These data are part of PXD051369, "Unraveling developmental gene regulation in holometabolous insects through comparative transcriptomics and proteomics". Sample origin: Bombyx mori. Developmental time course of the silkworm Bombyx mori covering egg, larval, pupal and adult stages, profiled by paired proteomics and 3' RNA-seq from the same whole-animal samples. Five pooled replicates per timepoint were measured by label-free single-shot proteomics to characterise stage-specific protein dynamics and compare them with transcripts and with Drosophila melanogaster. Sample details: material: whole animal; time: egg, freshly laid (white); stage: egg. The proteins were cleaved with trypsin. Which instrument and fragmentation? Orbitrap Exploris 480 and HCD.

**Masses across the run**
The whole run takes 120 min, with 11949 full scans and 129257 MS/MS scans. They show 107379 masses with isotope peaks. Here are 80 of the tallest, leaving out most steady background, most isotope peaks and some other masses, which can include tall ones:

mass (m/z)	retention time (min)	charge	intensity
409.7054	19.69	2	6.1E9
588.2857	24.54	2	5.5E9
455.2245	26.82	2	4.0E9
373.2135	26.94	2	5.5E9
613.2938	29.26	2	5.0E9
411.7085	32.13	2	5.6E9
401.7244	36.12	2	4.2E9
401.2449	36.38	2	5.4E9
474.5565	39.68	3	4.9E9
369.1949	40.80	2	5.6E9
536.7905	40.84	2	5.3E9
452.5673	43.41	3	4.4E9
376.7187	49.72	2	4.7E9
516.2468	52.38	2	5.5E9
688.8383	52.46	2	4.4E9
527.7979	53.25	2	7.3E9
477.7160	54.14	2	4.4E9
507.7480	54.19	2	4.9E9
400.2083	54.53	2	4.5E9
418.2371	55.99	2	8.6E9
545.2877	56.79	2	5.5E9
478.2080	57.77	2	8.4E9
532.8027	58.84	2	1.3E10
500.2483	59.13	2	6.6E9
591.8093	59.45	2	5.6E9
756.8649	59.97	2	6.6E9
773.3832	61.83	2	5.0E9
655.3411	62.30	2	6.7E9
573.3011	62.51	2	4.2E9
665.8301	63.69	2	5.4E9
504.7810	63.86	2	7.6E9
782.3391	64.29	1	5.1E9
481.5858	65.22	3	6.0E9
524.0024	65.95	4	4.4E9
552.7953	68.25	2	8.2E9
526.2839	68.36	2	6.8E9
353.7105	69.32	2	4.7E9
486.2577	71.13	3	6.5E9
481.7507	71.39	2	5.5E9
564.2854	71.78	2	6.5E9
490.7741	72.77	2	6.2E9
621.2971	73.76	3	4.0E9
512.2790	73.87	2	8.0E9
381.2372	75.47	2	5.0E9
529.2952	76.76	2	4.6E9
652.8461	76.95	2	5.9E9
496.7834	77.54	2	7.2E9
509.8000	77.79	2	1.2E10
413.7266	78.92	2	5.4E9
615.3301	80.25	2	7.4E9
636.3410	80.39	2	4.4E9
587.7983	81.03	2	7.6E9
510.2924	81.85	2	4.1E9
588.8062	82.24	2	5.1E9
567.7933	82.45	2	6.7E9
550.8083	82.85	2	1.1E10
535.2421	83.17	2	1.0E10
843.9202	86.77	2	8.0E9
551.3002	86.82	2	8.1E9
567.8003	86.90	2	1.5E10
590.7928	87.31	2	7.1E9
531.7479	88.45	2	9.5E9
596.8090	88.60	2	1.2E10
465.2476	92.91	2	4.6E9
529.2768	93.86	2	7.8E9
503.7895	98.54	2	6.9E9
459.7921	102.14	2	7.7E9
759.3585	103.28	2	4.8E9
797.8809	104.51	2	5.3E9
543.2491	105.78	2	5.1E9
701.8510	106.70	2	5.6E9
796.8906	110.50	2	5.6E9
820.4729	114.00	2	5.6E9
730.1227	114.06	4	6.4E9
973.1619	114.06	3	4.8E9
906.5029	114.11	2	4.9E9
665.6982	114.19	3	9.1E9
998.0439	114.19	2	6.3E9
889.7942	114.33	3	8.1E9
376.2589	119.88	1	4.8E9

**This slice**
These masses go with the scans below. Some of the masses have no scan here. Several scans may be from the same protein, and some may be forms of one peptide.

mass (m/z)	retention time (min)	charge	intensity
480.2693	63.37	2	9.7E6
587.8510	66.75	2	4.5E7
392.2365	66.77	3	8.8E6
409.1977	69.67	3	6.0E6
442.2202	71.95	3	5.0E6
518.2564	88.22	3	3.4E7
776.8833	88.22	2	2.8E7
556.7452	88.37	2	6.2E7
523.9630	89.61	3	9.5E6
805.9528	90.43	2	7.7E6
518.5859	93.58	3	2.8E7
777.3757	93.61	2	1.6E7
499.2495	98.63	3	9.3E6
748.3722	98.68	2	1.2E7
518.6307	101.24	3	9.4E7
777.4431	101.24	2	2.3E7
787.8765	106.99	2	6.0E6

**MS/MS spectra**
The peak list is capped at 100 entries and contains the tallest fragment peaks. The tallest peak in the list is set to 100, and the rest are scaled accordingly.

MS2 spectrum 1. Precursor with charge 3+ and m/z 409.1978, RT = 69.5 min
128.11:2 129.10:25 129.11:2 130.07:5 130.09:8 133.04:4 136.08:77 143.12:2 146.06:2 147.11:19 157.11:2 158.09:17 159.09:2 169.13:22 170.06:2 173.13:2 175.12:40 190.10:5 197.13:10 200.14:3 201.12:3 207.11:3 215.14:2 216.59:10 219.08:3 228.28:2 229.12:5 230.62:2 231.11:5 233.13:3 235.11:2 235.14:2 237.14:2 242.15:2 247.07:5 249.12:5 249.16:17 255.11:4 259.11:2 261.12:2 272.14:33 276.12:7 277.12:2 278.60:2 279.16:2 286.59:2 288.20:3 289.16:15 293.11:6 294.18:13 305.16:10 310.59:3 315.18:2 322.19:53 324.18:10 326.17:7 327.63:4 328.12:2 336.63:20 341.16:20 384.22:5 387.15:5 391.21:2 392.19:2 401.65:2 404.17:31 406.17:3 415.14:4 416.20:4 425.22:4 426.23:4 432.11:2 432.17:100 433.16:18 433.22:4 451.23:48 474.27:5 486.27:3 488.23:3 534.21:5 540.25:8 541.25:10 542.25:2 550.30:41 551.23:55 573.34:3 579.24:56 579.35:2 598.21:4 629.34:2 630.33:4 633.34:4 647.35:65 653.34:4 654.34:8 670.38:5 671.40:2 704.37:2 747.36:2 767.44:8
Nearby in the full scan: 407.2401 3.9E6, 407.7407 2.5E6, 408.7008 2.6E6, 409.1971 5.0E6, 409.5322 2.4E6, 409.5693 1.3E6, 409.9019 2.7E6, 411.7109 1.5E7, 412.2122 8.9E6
What it could be:
1. RDC[Carbamidomethyl]FPVEFR: 99%
From: Low molecular mass lipoprotein 3 (LP3, Q00802) (or a close relative)
Peak labels:
mz,ion
175.12,y1
322.19,y2
451.23,y3
550.30,y4
647.35,y5
324.18,y5²⁺
272.14,b2
432.17,b3
216.59,b3²⁺
579.24,b4
157.11,y1-H2O
158.09,y1-NH3
305.16,y2-NH3
433.22,y3-H2O
629.34,y5-H2O
630.33,y5-NH3
315.18,y5-H2O²⁺
255.11,b2-NH3
415.14,b3-NH3
129.11,a1
404.17,a3
169.13,internal PV-CO
197.13,internal PV
201.12,internal VE-CO
229.12,internal VE
249.12,internal EF-CO
259.11,internal EF-H2O
277.12,internal EF
326.17,internal PVE
133.04,Imm-C(cam)
159.09,y1-NH3 isotope

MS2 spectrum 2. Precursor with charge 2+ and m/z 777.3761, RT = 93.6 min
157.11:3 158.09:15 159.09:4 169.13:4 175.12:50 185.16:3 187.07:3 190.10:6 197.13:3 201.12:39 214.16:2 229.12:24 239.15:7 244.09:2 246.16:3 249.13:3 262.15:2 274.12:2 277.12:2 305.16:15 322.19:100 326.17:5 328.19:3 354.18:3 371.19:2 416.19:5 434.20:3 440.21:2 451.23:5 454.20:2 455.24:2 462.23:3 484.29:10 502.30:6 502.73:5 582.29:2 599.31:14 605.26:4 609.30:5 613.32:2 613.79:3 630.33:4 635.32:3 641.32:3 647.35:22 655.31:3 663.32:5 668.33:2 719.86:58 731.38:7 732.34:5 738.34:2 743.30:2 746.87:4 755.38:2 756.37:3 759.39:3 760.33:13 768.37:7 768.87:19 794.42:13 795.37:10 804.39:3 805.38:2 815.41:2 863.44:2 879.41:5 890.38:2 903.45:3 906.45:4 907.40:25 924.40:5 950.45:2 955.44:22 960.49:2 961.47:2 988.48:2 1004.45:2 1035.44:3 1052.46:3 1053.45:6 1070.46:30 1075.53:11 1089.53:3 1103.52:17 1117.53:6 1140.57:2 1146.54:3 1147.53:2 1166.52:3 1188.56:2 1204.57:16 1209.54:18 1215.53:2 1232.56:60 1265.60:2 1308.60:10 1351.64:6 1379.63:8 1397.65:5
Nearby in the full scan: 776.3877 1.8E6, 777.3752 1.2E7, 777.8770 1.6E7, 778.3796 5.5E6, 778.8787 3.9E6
What it could be: not identified

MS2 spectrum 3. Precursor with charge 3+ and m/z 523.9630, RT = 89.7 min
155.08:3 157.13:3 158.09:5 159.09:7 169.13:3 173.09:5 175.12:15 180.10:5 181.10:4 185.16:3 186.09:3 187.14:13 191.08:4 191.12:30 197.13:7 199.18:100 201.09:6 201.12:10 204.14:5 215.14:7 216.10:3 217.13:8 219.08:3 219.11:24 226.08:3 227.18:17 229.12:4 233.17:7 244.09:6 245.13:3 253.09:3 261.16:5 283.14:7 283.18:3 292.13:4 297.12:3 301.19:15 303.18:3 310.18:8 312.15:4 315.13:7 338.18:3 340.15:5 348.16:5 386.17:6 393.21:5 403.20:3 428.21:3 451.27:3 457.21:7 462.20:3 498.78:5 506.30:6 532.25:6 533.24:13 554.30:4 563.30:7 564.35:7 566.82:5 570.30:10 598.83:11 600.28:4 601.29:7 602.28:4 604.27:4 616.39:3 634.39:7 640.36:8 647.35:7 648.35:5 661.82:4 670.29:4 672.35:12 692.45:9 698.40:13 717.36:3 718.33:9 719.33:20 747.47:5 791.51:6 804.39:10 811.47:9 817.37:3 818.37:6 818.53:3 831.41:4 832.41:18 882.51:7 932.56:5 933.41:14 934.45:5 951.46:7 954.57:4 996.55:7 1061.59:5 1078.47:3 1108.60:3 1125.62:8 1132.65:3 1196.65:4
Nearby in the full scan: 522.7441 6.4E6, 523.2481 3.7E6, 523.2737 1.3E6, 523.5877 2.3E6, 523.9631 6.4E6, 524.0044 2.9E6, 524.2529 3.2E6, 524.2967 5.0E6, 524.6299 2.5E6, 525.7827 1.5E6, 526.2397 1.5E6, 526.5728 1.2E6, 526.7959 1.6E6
What it could be:
1. LIFAENAIKLM[Oxidation]YK: 99%
From: Low molecular mass lipoprotein 3 (LP3, Q00802) (or a close relative)
Peak labels:
mz,ion
310.18,y2
457.21,y3
570.30,y4
698.40,y5
811.47,y6
882.51,y7
996.55,y8
498.78,y8²⁺
1125.62,y9
563.30,y9²⁺
1196.65,y10
598.83,y10²⁺
672.35,y11²⁺
227.18,b2
393.21,y3-CH4SO
506.30,y4-CH4SO
634.39,y5-CH4SO
747.47,y6-CH4SO
932.56,y8-CH4SO
554.30,y9-H2O²⁺
566.82,y10-CH4SO²⁺
199.18,a2
297.12,internal AEN-H2O
315.13,internal AEN
348.16,internal FAE
386.17,internal AENA
428.21,internal ENAI
462.20,internal FAEN
Probable second peptide in the scan: LIM[Oxidation]AGNYVKIIYR, charge 3, m/z 523.97; its peaks: y1 175.12, y2 338.18, y3 451.27, y4 564.35, y5 692.45, y6 791.51

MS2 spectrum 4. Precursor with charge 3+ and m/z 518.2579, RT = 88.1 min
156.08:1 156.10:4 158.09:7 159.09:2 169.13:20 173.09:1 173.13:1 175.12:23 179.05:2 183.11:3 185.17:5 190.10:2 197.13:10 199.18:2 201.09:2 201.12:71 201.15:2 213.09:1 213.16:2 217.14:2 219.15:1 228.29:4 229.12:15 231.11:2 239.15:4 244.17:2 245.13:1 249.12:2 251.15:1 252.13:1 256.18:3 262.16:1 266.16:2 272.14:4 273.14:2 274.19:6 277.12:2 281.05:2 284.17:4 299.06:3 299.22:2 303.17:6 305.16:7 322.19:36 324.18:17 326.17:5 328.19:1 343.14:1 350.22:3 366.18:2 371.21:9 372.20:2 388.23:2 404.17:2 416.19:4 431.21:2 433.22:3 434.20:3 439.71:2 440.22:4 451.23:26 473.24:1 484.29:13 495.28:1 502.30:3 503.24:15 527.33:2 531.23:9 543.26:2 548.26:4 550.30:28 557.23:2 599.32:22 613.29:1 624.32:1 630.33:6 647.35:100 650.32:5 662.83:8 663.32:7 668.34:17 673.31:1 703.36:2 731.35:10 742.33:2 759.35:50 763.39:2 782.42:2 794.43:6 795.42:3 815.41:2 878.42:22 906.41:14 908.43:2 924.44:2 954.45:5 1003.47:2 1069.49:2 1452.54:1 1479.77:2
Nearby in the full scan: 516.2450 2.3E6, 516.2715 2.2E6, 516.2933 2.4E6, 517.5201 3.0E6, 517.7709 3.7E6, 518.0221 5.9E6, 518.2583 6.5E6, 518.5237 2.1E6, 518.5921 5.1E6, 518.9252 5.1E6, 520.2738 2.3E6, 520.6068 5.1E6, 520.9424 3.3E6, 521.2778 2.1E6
Against scan 1, the neutral mass is about 327.18 Da heavier. Recurring here: scan 1's y1, y2, y3, y4, y5 and y5²⁺. Moved by the same mass: scan 1's b2 to 599.32 (b5 here), b3 to 759.35 (b6 here), b4 to 906.41 (b7 here).
What it could be:
1. DIVRDC[Carbamidomethyl]FPVEFR: 99%
From: Low molecular mass lipoprotein 3 (LP3, Q00802) (or a close relative)
Peak labels:
mz,ion
175.12,y1
322.19,y2
451.23,y3
550.30,y4
647.35,y5
324.18,y5²⁺
954.45,y7
613.29,y9²⁺
662.83,y10²⁺
229.12,b2
328.19,b3
484.29,b4
599.32,b5
759.35,b6
906.41,b7
1003.47,b8
158.09,y1-NH3
305.16,y2-NH3
433.22,y3-H2O
434.20,y3-NH3
630.33,y5-NH3
543.26,b9-NH3²⁺
201.12,a2
731.35,a6
878.42,a7
169.13,internal PV-CO
185.17,internal IV-CO
197.13,internal PV
213.16,internal IV
245.13,internal FP
249.12,internal EF-CO
256.18,internal VR
272.14,internal RD
277.12,internal EF
326.17,internal PVE
371.21,internal VRD
473.24,internal FPVE
531.23,internal VRDC[Carbamidomethyl]
159.09,y1-NH3 isotope

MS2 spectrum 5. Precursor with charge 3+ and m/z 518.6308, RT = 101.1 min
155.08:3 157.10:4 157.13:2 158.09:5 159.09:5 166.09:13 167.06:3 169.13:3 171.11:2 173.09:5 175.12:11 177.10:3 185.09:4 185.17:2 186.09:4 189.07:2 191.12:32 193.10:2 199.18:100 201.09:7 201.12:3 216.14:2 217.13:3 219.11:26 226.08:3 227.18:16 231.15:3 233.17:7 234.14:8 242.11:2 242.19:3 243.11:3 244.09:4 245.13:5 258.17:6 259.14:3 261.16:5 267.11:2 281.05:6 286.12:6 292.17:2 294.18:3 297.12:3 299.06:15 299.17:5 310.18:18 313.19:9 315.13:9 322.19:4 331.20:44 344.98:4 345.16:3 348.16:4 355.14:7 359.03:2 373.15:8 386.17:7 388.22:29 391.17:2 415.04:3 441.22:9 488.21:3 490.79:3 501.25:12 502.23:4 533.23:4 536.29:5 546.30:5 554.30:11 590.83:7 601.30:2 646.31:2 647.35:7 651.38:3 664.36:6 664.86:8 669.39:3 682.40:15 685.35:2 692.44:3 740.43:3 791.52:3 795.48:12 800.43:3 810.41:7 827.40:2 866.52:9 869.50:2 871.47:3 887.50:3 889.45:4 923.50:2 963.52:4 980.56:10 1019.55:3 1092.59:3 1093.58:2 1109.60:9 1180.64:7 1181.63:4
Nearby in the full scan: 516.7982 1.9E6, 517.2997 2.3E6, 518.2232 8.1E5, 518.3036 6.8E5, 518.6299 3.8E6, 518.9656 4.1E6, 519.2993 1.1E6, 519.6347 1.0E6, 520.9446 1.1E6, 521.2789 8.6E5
Relative to scan 3, the neutral mass is about 16.00 Da lighter. Shared peaks include scan 3's b2 and y2. Shifted by that mass: scan 3's y3 to 441.22, y4 to 554.30, y5 to 682.40, y6 to 795.48, y7 to 866.52.
What it could be:
1. LIFAENAIKLMYK: 99%
From: Low molecular mass lipoprotein 3 (LP3, Q00802) (or a close relative)
Peak labels:
mz,ion
310.18,y2
441.22,y3
554.30,y4
682.40,y5
795.48,y6
866.52,y7
980.56,y8
490.79,y8²⁺
1109.60,y9
1180.64,y10
590.83,y10²⁺
664.36,y11²⁺
227.18,b2
292.17,y2-H2O
536.29,y4-H2O
546.30,y9-H2O²⁺
199.18,a2
297.12,internal AEN-H2O
299.17,internal NAI
315.13,internal AEN
348.16,internal FAE
386.17,internal AENA
664.86,y11²⁺ isotope

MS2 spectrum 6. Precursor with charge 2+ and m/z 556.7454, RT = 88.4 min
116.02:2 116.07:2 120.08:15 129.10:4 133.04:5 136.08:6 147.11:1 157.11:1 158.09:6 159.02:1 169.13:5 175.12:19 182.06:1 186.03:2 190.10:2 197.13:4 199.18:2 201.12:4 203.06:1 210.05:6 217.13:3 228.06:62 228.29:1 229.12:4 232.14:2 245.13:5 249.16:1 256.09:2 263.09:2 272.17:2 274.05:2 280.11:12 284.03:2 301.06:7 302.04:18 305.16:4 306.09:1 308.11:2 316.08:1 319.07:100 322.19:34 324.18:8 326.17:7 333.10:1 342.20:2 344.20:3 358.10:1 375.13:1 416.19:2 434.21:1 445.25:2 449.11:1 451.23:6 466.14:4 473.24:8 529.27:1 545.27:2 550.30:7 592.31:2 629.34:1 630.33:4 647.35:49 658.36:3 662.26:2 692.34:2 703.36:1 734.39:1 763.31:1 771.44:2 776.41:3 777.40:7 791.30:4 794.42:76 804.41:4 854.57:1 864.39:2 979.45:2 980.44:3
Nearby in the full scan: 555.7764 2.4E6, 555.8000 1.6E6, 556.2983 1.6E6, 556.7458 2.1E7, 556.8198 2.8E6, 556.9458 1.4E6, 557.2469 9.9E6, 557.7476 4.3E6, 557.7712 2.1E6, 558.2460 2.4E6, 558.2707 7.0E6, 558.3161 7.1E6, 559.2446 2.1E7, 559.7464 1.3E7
Compared with scan 1, the neutral mass is about 113.10 Da lighter. The peaks in common include that scan's y1, y2, y3, y4, y5 and y5²⁺. Shifted by that mass: that scan's b3 to 319.07 (b2 here), b4 to 466.14 (b3 here).
What it could be:
1. [Carbamyl]-DC[Carbamidomethyl]FPVEFR: 80%
From: Low molecular mass lipoprotein 3 (LP3, Q00802) (or a close relative), if the peptide is right
Peak labels:
mz,ion
175.12,y1
322.19,y2
451.23,y3
550.30,y4
647.35,y5
324.18,y5²⁺
794.42,y6
319.07,b2
466.14,b3
662.26,b5
791.30,b6
157.11,y1-H2O
158.09,y1-NH3
305.16,y2-NH3
434.21,y3-NH3
629.34,y5-H2O
630.33,y5-NH3
776.41,y6-H2O
777.40,y6-NH3
301.06,b2-H2O
763.31,a6
169.13,internal PV-CO
197.13,internal PV
201.12,internal VE-CO
217.13,internal FP-CO
229.12,internal VE
245.13,internal FP
280.11,internal C[Carbamidomethyl]F-CO
308.11,internal C[Carbamidomethyl]F
326.17,internal PVE
344.20,internal FPV
473.24,internal FPVE
120.08,Imm-F
133.04,Imm-C(cam)

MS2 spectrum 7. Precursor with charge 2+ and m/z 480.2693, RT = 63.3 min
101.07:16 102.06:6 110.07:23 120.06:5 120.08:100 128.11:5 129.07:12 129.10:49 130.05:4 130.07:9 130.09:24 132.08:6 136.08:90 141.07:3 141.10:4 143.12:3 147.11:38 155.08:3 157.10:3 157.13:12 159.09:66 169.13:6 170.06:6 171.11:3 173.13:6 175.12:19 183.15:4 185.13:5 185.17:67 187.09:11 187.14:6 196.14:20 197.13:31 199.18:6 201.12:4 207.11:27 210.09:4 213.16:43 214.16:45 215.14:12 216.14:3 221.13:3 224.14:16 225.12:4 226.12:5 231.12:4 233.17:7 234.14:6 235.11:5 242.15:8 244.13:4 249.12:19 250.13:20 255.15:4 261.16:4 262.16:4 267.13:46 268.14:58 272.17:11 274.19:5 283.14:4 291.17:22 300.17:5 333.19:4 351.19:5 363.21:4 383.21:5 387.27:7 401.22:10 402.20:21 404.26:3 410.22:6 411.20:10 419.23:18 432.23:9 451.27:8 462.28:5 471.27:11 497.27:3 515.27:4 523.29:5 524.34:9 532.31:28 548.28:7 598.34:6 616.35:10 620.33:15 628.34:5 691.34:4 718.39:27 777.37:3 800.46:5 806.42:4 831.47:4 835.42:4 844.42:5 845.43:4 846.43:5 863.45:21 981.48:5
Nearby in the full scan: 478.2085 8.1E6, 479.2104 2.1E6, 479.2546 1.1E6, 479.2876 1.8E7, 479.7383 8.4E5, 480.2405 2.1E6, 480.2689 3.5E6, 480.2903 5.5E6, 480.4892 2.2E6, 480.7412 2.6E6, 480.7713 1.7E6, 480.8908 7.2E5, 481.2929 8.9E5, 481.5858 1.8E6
What it could be:
1. QLWLQGSK: 99%
From: Low molecular mass lipoprotein 3 (LP3, Q00802) (or a close relative)
Peak labels:
mz,ion
147.11,y1
234.14,y2
291.17,y3
419.23,y4
532.31,y5
718.39,y6
831.47,y7
242.15,b2
129.10,y1-H2O
130.09,y1-NH3
401.22,y4-H2O
402.20,y4-NH3
224.14,b2-H2O
225.12,b2-NH3
410.22,b3-H2O
411.20,b3-NH3
101.07,a1
471.27,precursor-H2O²⁺
159.09,Imm-W

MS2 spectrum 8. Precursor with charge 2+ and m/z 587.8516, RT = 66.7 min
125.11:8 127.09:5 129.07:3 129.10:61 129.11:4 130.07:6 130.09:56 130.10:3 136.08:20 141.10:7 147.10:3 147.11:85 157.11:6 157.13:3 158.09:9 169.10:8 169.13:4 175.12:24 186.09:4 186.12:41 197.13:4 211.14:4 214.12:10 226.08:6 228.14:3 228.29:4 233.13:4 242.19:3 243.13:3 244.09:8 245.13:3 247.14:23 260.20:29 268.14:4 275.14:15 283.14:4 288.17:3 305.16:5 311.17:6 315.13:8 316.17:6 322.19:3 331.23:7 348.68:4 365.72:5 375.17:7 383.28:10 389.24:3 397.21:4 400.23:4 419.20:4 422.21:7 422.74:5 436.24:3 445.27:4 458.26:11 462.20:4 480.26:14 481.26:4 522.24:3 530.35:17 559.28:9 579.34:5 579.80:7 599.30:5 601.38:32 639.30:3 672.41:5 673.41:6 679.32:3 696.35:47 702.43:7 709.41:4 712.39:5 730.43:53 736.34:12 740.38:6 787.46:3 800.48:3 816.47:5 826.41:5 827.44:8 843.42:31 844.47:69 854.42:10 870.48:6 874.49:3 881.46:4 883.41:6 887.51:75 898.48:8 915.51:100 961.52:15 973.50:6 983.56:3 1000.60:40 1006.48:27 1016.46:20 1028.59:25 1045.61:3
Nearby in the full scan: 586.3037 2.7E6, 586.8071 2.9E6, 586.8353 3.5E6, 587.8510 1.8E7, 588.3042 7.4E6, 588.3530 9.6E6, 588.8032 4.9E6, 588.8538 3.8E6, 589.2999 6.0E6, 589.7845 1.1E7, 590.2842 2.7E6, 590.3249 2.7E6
What it could be:
1. RLIFAENAIK: 99%
From: Low molecular mass lipoprotein 3 (LP3, Q00802) (or a close relative)
Peak labels:
mz,ion
147.11,y1
260.20,y2
331.23,y3
383.28,b3
530.35,b4
601.38,b5
730.43,b6
365.72,b6²⁺
844.47,b7
422.74,b7²⁺
915.51,b8
458.26,b8²⁺
1028.59,b9
129.10,y1-H2O
130.09,y1-NH3
242.19,y2-H2O
827.44,b7-NH3
898.48,b8-NH3
129.11,a1
702.43,a6
816.47,a7
887.51,a8
1000.60,a9
579.34,precursor-NH3²⁺
158.09,internal NA-CO
186.09,internal NA
226.08,internal EN-H2O
244.09,internal EN
315.13,internal AEN
462.20,internal FAEN

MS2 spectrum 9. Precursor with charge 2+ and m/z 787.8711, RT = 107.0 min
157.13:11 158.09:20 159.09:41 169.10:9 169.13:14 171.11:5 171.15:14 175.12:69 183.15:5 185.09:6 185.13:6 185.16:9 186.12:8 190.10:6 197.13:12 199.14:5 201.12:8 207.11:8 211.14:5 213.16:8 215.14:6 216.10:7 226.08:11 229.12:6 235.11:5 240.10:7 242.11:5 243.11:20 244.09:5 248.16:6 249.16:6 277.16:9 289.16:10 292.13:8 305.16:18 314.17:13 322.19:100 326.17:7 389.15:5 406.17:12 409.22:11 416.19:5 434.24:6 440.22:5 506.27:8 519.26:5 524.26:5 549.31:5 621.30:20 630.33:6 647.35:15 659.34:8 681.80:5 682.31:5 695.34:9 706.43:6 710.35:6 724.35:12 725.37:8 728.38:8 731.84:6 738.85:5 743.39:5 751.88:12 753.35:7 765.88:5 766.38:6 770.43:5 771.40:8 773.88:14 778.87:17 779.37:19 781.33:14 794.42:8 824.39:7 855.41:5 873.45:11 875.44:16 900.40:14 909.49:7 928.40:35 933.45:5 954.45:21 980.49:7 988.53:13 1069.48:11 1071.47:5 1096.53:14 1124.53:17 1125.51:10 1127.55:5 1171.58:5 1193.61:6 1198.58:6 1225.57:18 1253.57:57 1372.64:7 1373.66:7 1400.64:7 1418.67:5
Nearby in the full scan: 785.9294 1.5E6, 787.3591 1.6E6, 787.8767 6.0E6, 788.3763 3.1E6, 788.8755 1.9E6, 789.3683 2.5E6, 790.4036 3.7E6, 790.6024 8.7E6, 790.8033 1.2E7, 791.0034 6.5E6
Against scan 4, the neutral mass is about 21.98 Da heavier. Recurring here: that scan's y1, y2, y5 and y7. Shifted by that mass: that scan's b4 to 506.27, b5 to 621.30, b6 to 781.33, b7 to 928.40.
What it could be:
1. DIVRDC[Carbamidomethyl]FPVEFR and a sodium ion in place of a proton (+21.982 Da), position not fixed by the fragments: 90%
From: Low molecular mass lipoprotein 3 (LP3, Q00802) (or a close relative)
Peak labels:
mz,ion
175.12,y1
322.19,y2
647.35,y5
794.42,y6
954.45,y7
1069.48,y8
1225.57,y9
506.27,b4
621.30,b5
781.33,b6
928.40,b7
1124.53,b9
1253.57,b10
1400.64,b11
158.09,y1-NH3
305.16,y2-NH3
630.33,y5-NH3
900.40,a7
1096.53,a9
1372.64,a11
778.87,precursor-H2O²⁺
779.37,precursor-NH3²⁺
169.13,internal PV-CO
185.16,internal IV-CO
197.13,internal PV
201.12,internal VE-CO
213.16,internal IV
229.12,internal VE
326.17,internal PVE
1373.66,a11 isotope

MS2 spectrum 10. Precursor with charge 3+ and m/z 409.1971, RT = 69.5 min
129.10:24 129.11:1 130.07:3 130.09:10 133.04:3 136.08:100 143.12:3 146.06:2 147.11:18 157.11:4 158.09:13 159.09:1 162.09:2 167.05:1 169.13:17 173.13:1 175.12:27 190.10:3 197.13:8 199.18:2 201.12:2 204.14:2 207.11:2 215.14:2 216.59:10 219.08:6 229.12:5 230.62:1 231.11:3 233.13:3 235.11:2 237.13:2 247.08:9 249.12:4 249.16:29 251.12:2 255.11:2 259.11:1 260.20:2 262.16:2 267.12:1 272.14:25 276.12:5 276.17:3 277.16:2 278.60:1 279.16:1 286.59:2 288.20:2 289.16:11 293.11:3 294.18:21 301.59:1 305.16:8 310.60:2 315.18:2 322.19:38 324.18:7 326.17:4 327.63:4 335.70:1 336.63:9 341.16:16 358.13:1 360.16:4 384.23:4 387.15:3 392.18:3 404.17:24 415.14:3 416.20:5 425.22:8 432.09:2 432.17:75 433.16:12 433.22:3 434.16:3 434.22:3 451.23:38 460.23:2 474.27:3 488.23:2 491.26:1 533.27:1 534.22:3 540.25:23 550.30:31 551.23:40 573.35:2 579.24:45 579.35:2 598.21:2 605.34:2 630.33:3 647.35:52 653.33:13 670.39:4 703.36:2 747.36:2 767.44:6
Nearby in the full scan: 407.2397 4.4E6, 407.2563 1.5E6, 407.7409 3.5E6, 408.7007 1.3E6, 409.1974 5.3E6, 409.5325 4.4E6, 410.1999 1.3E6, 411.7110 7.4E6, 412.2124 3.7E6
Same precursor as scan 1 and at about the same time. Recurring here: scan 1's b3²⁺, b4, y1, y2, y3, y4, y5 and y5²⁺.
What it could be:
1. RDC[Carbamidomethyl]FPVEFR: 99%
From: Low molecular mass lipoprotein 3 (LP3, Q00802) (or a close relative)
Peak labels:
mz,ion
175.12,y1
322.19,y2
451.23,y3
550.30,y4
647.35,y5
324.18,y5²⁺
272.14,b2
432.17,b3
216.59,b3²⁺
579.24,b4
157.11,y1-H2O
158.09,y1-NH3
305.16,y2-NH3
433.22,y3-H2O
533.27,y4-NH3
630.33,y5-NH3
255.11,b2-NH3
415.14,b3-NH3
129.11,a1
404.17,a3
169.13,internal PV-CO
197.13,internal PV
201.12,internal VE-CO
229.12,internal VE
326.17,internal PVE
133.04,Imm-C(cam)

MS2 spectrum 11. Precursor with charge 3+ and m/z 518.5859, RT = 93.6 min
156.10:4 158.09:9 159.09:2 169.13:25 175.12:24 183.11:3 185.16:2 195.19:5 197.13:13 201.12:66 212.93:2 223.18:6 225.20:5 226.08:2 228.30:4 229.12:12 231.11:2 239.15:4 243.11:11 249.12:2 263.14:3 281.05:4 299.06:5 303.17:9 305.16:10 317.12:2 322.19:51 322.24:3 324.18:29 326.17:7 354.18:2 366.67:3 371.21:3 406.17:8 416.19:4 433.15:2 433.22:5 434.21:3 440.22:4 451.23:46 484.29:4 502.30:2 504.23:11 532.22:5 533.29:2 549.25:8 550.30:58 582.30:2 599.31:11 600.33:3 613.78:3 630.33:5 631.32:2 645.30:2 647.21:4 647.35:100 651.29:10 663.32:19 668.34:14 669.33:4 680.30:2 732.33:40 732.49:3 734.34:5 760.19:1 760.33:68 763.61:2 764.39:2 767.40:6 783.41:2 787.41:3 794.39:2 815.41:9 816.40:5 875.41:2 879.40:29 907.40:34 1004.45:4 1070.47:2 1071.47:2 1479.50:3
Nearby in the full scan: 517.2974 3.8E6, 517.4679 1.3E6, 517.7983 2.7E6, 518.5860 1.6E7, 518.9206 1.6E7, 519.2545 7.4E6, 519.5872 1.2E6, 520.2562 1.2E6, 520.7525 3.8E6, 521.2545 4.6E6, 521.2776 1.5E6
What it could be: not identified

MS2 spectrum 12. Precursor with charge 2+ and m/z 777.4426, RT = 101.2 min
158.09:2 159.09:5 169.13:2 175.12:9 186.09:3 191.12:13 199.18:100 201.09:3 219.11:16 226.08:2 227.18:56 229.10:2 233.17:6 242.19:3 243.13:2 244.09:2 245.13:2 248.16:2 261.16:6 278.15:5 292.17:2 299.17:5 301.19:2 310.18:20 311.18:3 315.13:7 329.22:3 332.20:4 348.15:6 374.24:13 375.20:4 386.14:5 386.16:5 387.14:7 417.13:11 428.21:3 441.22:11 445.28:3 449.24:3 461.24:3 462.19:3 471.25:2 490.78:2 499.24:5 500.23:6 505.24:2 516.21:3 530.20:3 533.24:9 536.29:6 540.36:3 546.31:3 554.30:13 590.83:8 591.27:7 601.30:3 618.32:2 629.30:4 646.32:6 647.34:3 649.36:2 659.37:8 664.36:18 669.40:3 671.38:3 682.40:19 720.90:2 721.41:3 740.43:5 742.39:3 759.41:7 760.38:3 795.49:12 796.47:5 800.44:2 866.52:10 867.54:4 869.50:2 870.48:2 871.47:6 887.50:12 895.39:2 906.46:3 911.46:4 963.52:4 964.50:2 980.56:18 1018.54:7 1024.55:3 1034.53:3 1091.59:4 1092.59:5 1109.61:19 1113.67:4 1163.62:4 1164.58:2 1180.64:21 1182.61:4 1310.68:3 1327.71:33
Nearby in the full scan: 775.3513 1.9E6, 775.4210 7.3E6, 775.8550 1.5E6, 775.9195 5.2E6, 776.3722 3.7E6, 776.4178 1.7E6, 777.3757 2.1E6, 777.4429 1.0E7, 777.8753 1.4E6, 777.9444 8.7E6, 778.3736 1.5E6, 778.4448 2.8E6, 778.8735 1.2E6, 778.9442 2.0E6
The same neutral mass as scan 5, in a different charge state and at about the same time. Recurring here: scan 5's y6, y7, y8, y8²⁺, y9, y10, y10²⁺ and y11²⁺.
What it could be:
1. LIFAENAIKLMYK: 99%
From: Low molecular mass lipoprotein 3 (LP3, Q00802) (or a close relative)
Peak labels:
mz,ion
310.18,y2
441.22,y3
554.30,y4
682.40,y5
795.49,y6
866.52,y7
980.56,y8
490.78,y8²⁺
1109.61,y9
1180.64,y10
590.83,y10²⁺
1327.71,y11
664.36,y11²⁺
720.90,y12²⁺
227.18,b2
374.24,b3
759.41,b7
1113.67,b10
292.17,y2-H2O
536.29,y4-H2O
1091.59,y9-H2O
1092.59,y9-NH3
1163.62,y10-NH3
1310.68,y11-NH3
199.18,a2
158.09,internal NA-CO
186.09,internal NA
191.12,internal FA-CO
201.09,internal AE
219.11,internal FA
226.08,internal EN-H2O
233.17,internal IF-CO
242.19,internal IK
244.09,internal EN
245.13,internal LM
261.16,internal IF
299.17,internal NAI
315.13,internal AEN
332.20,internal IFA
348.15,internal FAE
461.24,internal IFAE

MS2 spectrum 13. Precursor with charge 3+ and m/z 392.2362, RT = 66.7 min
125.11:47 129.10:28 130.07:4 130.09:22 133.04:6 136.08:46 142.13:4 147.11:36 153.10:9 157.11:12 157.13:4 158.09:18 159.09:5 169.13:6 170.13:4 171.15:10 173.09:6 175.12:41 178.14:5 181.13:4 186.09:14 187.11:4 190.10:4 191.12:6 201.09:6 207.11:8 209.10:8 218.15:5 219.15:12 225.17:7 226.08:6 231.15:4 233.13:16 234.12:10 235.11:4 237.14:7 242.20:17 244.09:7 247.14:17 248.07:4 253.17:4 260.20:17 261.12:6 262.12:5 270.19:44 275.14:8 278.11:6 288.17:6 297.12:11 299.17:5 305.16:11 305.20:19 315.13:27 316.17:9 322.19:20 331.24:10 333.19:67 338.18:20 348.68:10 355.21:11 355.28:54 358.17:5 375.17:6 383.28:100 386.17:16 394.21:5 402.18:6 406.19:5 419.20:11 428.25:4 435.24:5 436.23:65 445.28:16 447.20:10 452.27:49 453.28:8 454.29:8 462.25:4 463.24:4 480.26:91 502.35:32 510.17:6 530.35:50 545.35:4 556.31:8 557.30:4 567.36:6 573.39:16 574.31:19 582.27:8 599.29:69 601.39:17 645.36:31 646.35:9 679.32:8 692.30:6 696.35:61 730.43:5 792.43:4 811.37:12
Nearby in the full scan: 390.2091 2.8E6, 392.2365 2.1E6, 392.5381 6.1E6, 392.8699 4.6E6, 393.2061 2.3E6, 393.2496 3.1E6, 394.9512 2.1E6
The same neutral mass as scan 8, in a different charge state and at about the same time. The peaks in common include that scan's b3, b4, b5, b6, y1, y2 and y3.
What it could be:
1. RLIFAENAIK: 99%
From: Low molecular mass lipoprotein 3 (LP3, Q00802) (or a close relative)
Peak labels:
mz,ion
147.11,y1
260.20,y2
331.24,y3
445.28,y4
645.36,y6
792.43,y7
270.19,b2
383.28,b3
530.35,b4
601.39,b5
730.43,b6
129.10,y1-H2O
130.09,y1-NH3
428.25,y4-NH3
556.31,y5-H2O
557.30,y5-NH3
253.17,b2-NH3
242.20,a2
355.28,a3
502.35,a4
573.39,a5
297.12,internal AEN-H2O
299.17,internal NAI
315.13,internal AEN
386.17,internal AENA

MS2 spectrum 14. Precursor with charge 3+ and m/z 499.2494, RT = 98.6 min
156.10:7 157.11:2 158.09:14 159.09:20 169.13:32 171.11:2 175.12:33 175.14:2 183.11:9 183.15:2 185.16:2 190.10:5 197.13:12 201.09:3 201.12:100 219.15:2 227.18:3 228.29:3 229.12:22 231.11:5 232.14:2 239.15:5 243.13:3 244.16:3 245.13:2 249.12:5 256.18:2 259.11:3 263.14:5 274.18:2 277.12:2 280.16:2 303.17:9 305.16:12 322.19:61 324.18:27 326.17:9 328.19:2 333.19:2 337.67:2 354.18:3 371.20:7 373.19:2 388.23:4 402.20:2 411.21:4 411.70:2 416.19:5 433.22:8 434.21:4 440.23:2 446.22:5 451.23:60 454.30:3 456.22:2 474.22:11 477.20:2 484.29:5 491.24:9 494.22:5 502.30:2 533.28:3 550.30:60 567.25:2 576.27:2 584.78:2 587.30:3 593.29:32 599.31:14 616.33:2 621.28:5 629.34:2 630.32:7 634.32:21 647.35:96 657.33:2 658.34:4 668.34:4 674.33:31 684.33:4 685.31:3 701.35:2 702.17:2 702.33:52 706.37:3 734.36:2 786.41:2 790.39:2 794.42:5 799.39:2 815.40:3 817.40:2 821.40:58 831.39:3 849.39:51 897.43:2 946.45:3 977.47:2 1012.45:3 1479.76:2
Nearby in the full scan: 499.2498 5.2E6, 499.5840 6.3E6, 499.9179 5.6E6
Relative to scan 4, this peptide measures about 57.03 Da lighter. Shared peaks include that scan's b4, b5, y1, y2, y3, y4, y5 and y5²⁺. Moved by the same mass, divided by the ion's charge: that scan's b6 to 702.33, b7 to 849.39, b8 to 946.45, y7 to 897.43, y9²⁺ to 584.78.
What it could be:
1. DIVRDCFPVEFR: 99%
From: Low molecular mass lipoprotein 3 (LP3, Q00802) (or a close relative)
Peak labels:
mz,ion
175.12,y1
322.19,y2
451.23,y3
550.30,y4
647.35,y5
324.18,y5²⁺
794.42,y6
897.43,y7
1012.45,y8
584.78,y9²⁺
634.32,y10²⁺
229.12,b2
328.19,b3
484.29,b4
599.31,b5
702.33,b6
849.39,b7
946.45,b8
157.11,y1-H2O
158.09,y1-NH3
305.16,y2-NH3
433.22,y3-H2O
629.34,y5-H2O
630.32,y5-NH3
576.27,y9-NH3²⁺
416.19,b7-H2O²⁺
201.12,a2
674.33,a6
821.40,a7
169.13,internal PV-CO
197.13,internal PV
245.13,internal FP
249.12,internal EF-CO
256.18,internal VR
259.11,internal EF-H2O
277.12,internal EF
326.17,internal PVE
371.20,internal VRD
474.22,internal VRDC

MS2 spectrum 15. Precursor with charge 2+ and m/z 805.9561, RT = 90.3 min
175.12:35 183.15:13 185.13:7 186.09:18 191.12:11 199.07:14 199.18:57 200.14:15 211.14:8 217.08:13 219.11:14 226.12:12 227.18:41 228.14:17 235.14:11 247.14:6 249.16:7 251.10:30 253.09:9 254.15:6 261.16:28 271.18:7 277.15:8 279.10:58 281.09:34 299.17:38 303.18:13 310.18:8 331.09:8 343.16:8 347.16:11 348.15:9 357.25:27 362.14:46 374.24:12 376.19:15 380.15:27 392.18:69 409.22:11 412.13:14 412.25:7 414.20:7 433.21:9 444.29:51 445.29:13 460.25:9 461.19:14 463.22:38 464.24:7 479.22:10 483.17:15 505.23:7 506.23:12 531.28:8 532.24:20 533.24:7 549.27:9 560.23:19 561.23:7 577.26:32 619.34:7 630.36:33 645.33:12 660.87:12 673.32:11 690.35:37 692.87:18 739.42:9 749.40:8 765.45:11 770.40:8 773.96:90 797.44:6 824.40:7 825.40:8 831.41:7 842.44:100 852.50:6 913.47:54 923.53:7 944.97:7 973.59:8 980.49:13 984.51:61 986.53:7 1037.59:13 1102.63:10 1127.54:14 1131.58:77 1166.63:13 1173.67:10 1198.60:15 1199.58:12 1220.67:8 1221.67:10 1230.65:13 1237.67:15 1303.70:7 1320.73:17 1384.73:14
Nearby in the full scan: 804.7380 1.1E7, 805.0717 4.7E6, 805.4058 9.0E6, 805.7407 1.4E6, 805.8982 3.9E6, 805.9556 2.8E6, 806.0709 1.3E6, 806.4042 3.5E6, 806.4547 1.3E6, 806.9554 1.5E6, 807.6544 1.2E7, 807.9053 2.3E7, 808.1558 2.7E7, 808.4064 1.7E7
What it could be:
1. LIFAENAIKLM[Carbamidomethyl]YK: 20%
2. LIFAENAIK[Carbamidomethyl]LMYK: 15%
Too few site-determining ions to place the modification firmly.
From: Low molecular mass lipoprotein 3 (LP3, Q00802) (or a close relative), if the peptide is right
Peak labels (top candidate):
mz,ion
310.18,y2
739.42,y5
852.50,y6
1037.59,y8
1166.63,y9
1237.67,y10
1384.73,y11
692.87,y11²⁺
749.40,y12²⁺
227.18,b2
374.24,b3
199.18,a2
797.44,precursor-NH3²⁺

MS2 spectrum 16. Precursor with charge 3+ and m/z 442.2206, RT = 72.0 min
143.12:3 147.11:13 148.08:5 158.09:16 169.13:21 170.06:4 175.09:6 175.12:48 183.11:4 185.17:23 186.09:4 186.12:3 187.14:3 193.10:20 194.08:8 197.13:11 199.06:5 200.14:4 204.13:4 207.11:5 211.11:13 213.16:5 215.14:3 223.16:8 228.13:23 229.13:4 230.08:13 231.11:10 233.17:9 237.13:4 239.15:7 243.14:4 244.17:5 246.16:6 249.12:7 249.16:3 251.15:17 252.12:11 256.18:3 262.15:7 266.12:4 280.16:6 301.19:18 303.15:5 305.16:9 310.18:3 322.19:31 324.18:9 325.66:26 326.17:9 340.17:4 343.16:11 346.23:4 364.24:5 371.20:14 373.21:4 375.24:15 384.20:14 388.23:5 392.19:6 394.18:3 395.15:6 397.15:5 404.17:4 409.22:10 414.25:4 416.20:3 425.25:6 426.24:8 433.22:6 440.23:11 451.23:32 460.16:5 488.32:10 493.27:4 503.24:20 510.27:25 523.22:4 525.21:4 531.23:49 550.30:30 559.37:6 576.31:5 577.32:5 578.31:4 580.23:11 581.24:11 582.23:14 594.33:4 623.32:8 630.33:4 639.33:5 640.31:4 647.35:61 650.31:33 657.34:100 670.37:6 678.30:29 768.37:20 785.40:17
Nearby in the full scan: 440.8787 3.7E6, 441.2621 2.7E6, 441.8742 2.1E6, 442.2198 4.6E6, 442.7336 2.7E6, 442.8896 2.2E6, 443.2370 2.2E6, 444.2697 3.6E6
Against scan 1, this peptide measures about 99.07 Da heavier. The peaks in common include that scan's y1, y2, y3, y4, y5 and y5²⁺. Shifted by that mass, divided by the ion's charge: that scan's b2 to 371.20 (b3 here), b3 to 531.23 (b4 here), b3²⁺ to 266.12 (b4²⁺ here), b4 to 678.30 (b5 here).
What it could be:
1. VRDC[Carbamidomethyl]FPVEFR: 99%
From: Low molecular mass lipoprotein 3 (LP3, Q00802) (or a close relative)
Peak labels:
mz,ion
175.12,y1
322.19,y2
451.23,y3
550.30,y4
647.35,y5
324.18,y5²⁺
256.18,b2
371.20,b3
531.23,b4
266.12,b4²⁺
678.30,b5
158.09,y1-NH3
305.16,y2-NH3
433.22,y3-H2O
630.33,y5-NH3
239.15,b2-NH3
503.24,a4
650.31,a5
326.17,internal PVE

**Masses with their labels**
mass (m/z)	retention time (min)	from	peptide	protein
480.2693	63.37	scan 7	QLWLQGSK	LP3 (or a close relative)
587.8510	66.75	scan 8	RLIFAENAIK	LP3 (or a close relative)
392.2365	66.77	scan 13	RLIFAENAIK	LP3 (or a close relative)
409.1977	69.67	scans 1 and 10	RDC[Carbamidomethyl]FPVEFR	LP3 (or a close relative)
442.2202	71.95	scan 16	VRDC[Carbamidomethyl]FPVEFR	LP3 (or a close relative)
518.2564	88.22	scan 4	DIVRDC[Carbamidomethyl]FPVEFR	LP3 (or a close relative)
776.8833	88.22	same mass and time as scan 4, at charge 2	DIVRDC[Carbamidomethyl]FPVEFR	LP3 (or a close relative)
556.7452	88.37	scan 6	[Carbamyl]-DC[Carbamidomethyl]FPVEFR (uncertain)	LP3 (or a close relative), if the peptide is right
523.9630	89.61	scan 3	LIFAENAIKLM[Oxidation]YK	LP3 (or a close relative)
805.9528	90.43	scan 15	LIFAENAIKLM[Carbamidomethyl]YK (only a guess)	LP3 (or a close relative), if the peptide is right
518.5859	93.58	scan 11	unlabelled	-
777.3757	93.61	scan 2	unlabelled	-
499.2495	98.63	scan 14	DIVRDCFPVEFR	LP3 (or a close relative)
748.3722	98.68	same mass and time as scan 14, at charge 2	DIVRDCFPVEFR	LP3 (or a close relative)
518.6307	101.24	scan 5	LIFAENAIKLMYK	LP3 (or a close relative)
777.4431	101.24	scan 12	LIFAENAIKLMYK	LP3 (or a close relative)
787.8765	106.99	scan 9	DIVRDC[Carbamidomethyl]FPVEFR plus a sodium ion in place of a proton (+21.982 Da), site not determined	LP3 (or a close relative)

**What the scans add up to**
- Scans 1, 3, 4, 5, 7, 8, 9, 10, 12, 13, 14 and 16: 6 peptides of Low molecular mass lipoprotein 3 (LP3, Q00802). These scans cover residues 80-112 of its 256 residues. Each could also come from a close relative. Scans 6 and 15 may belong here too.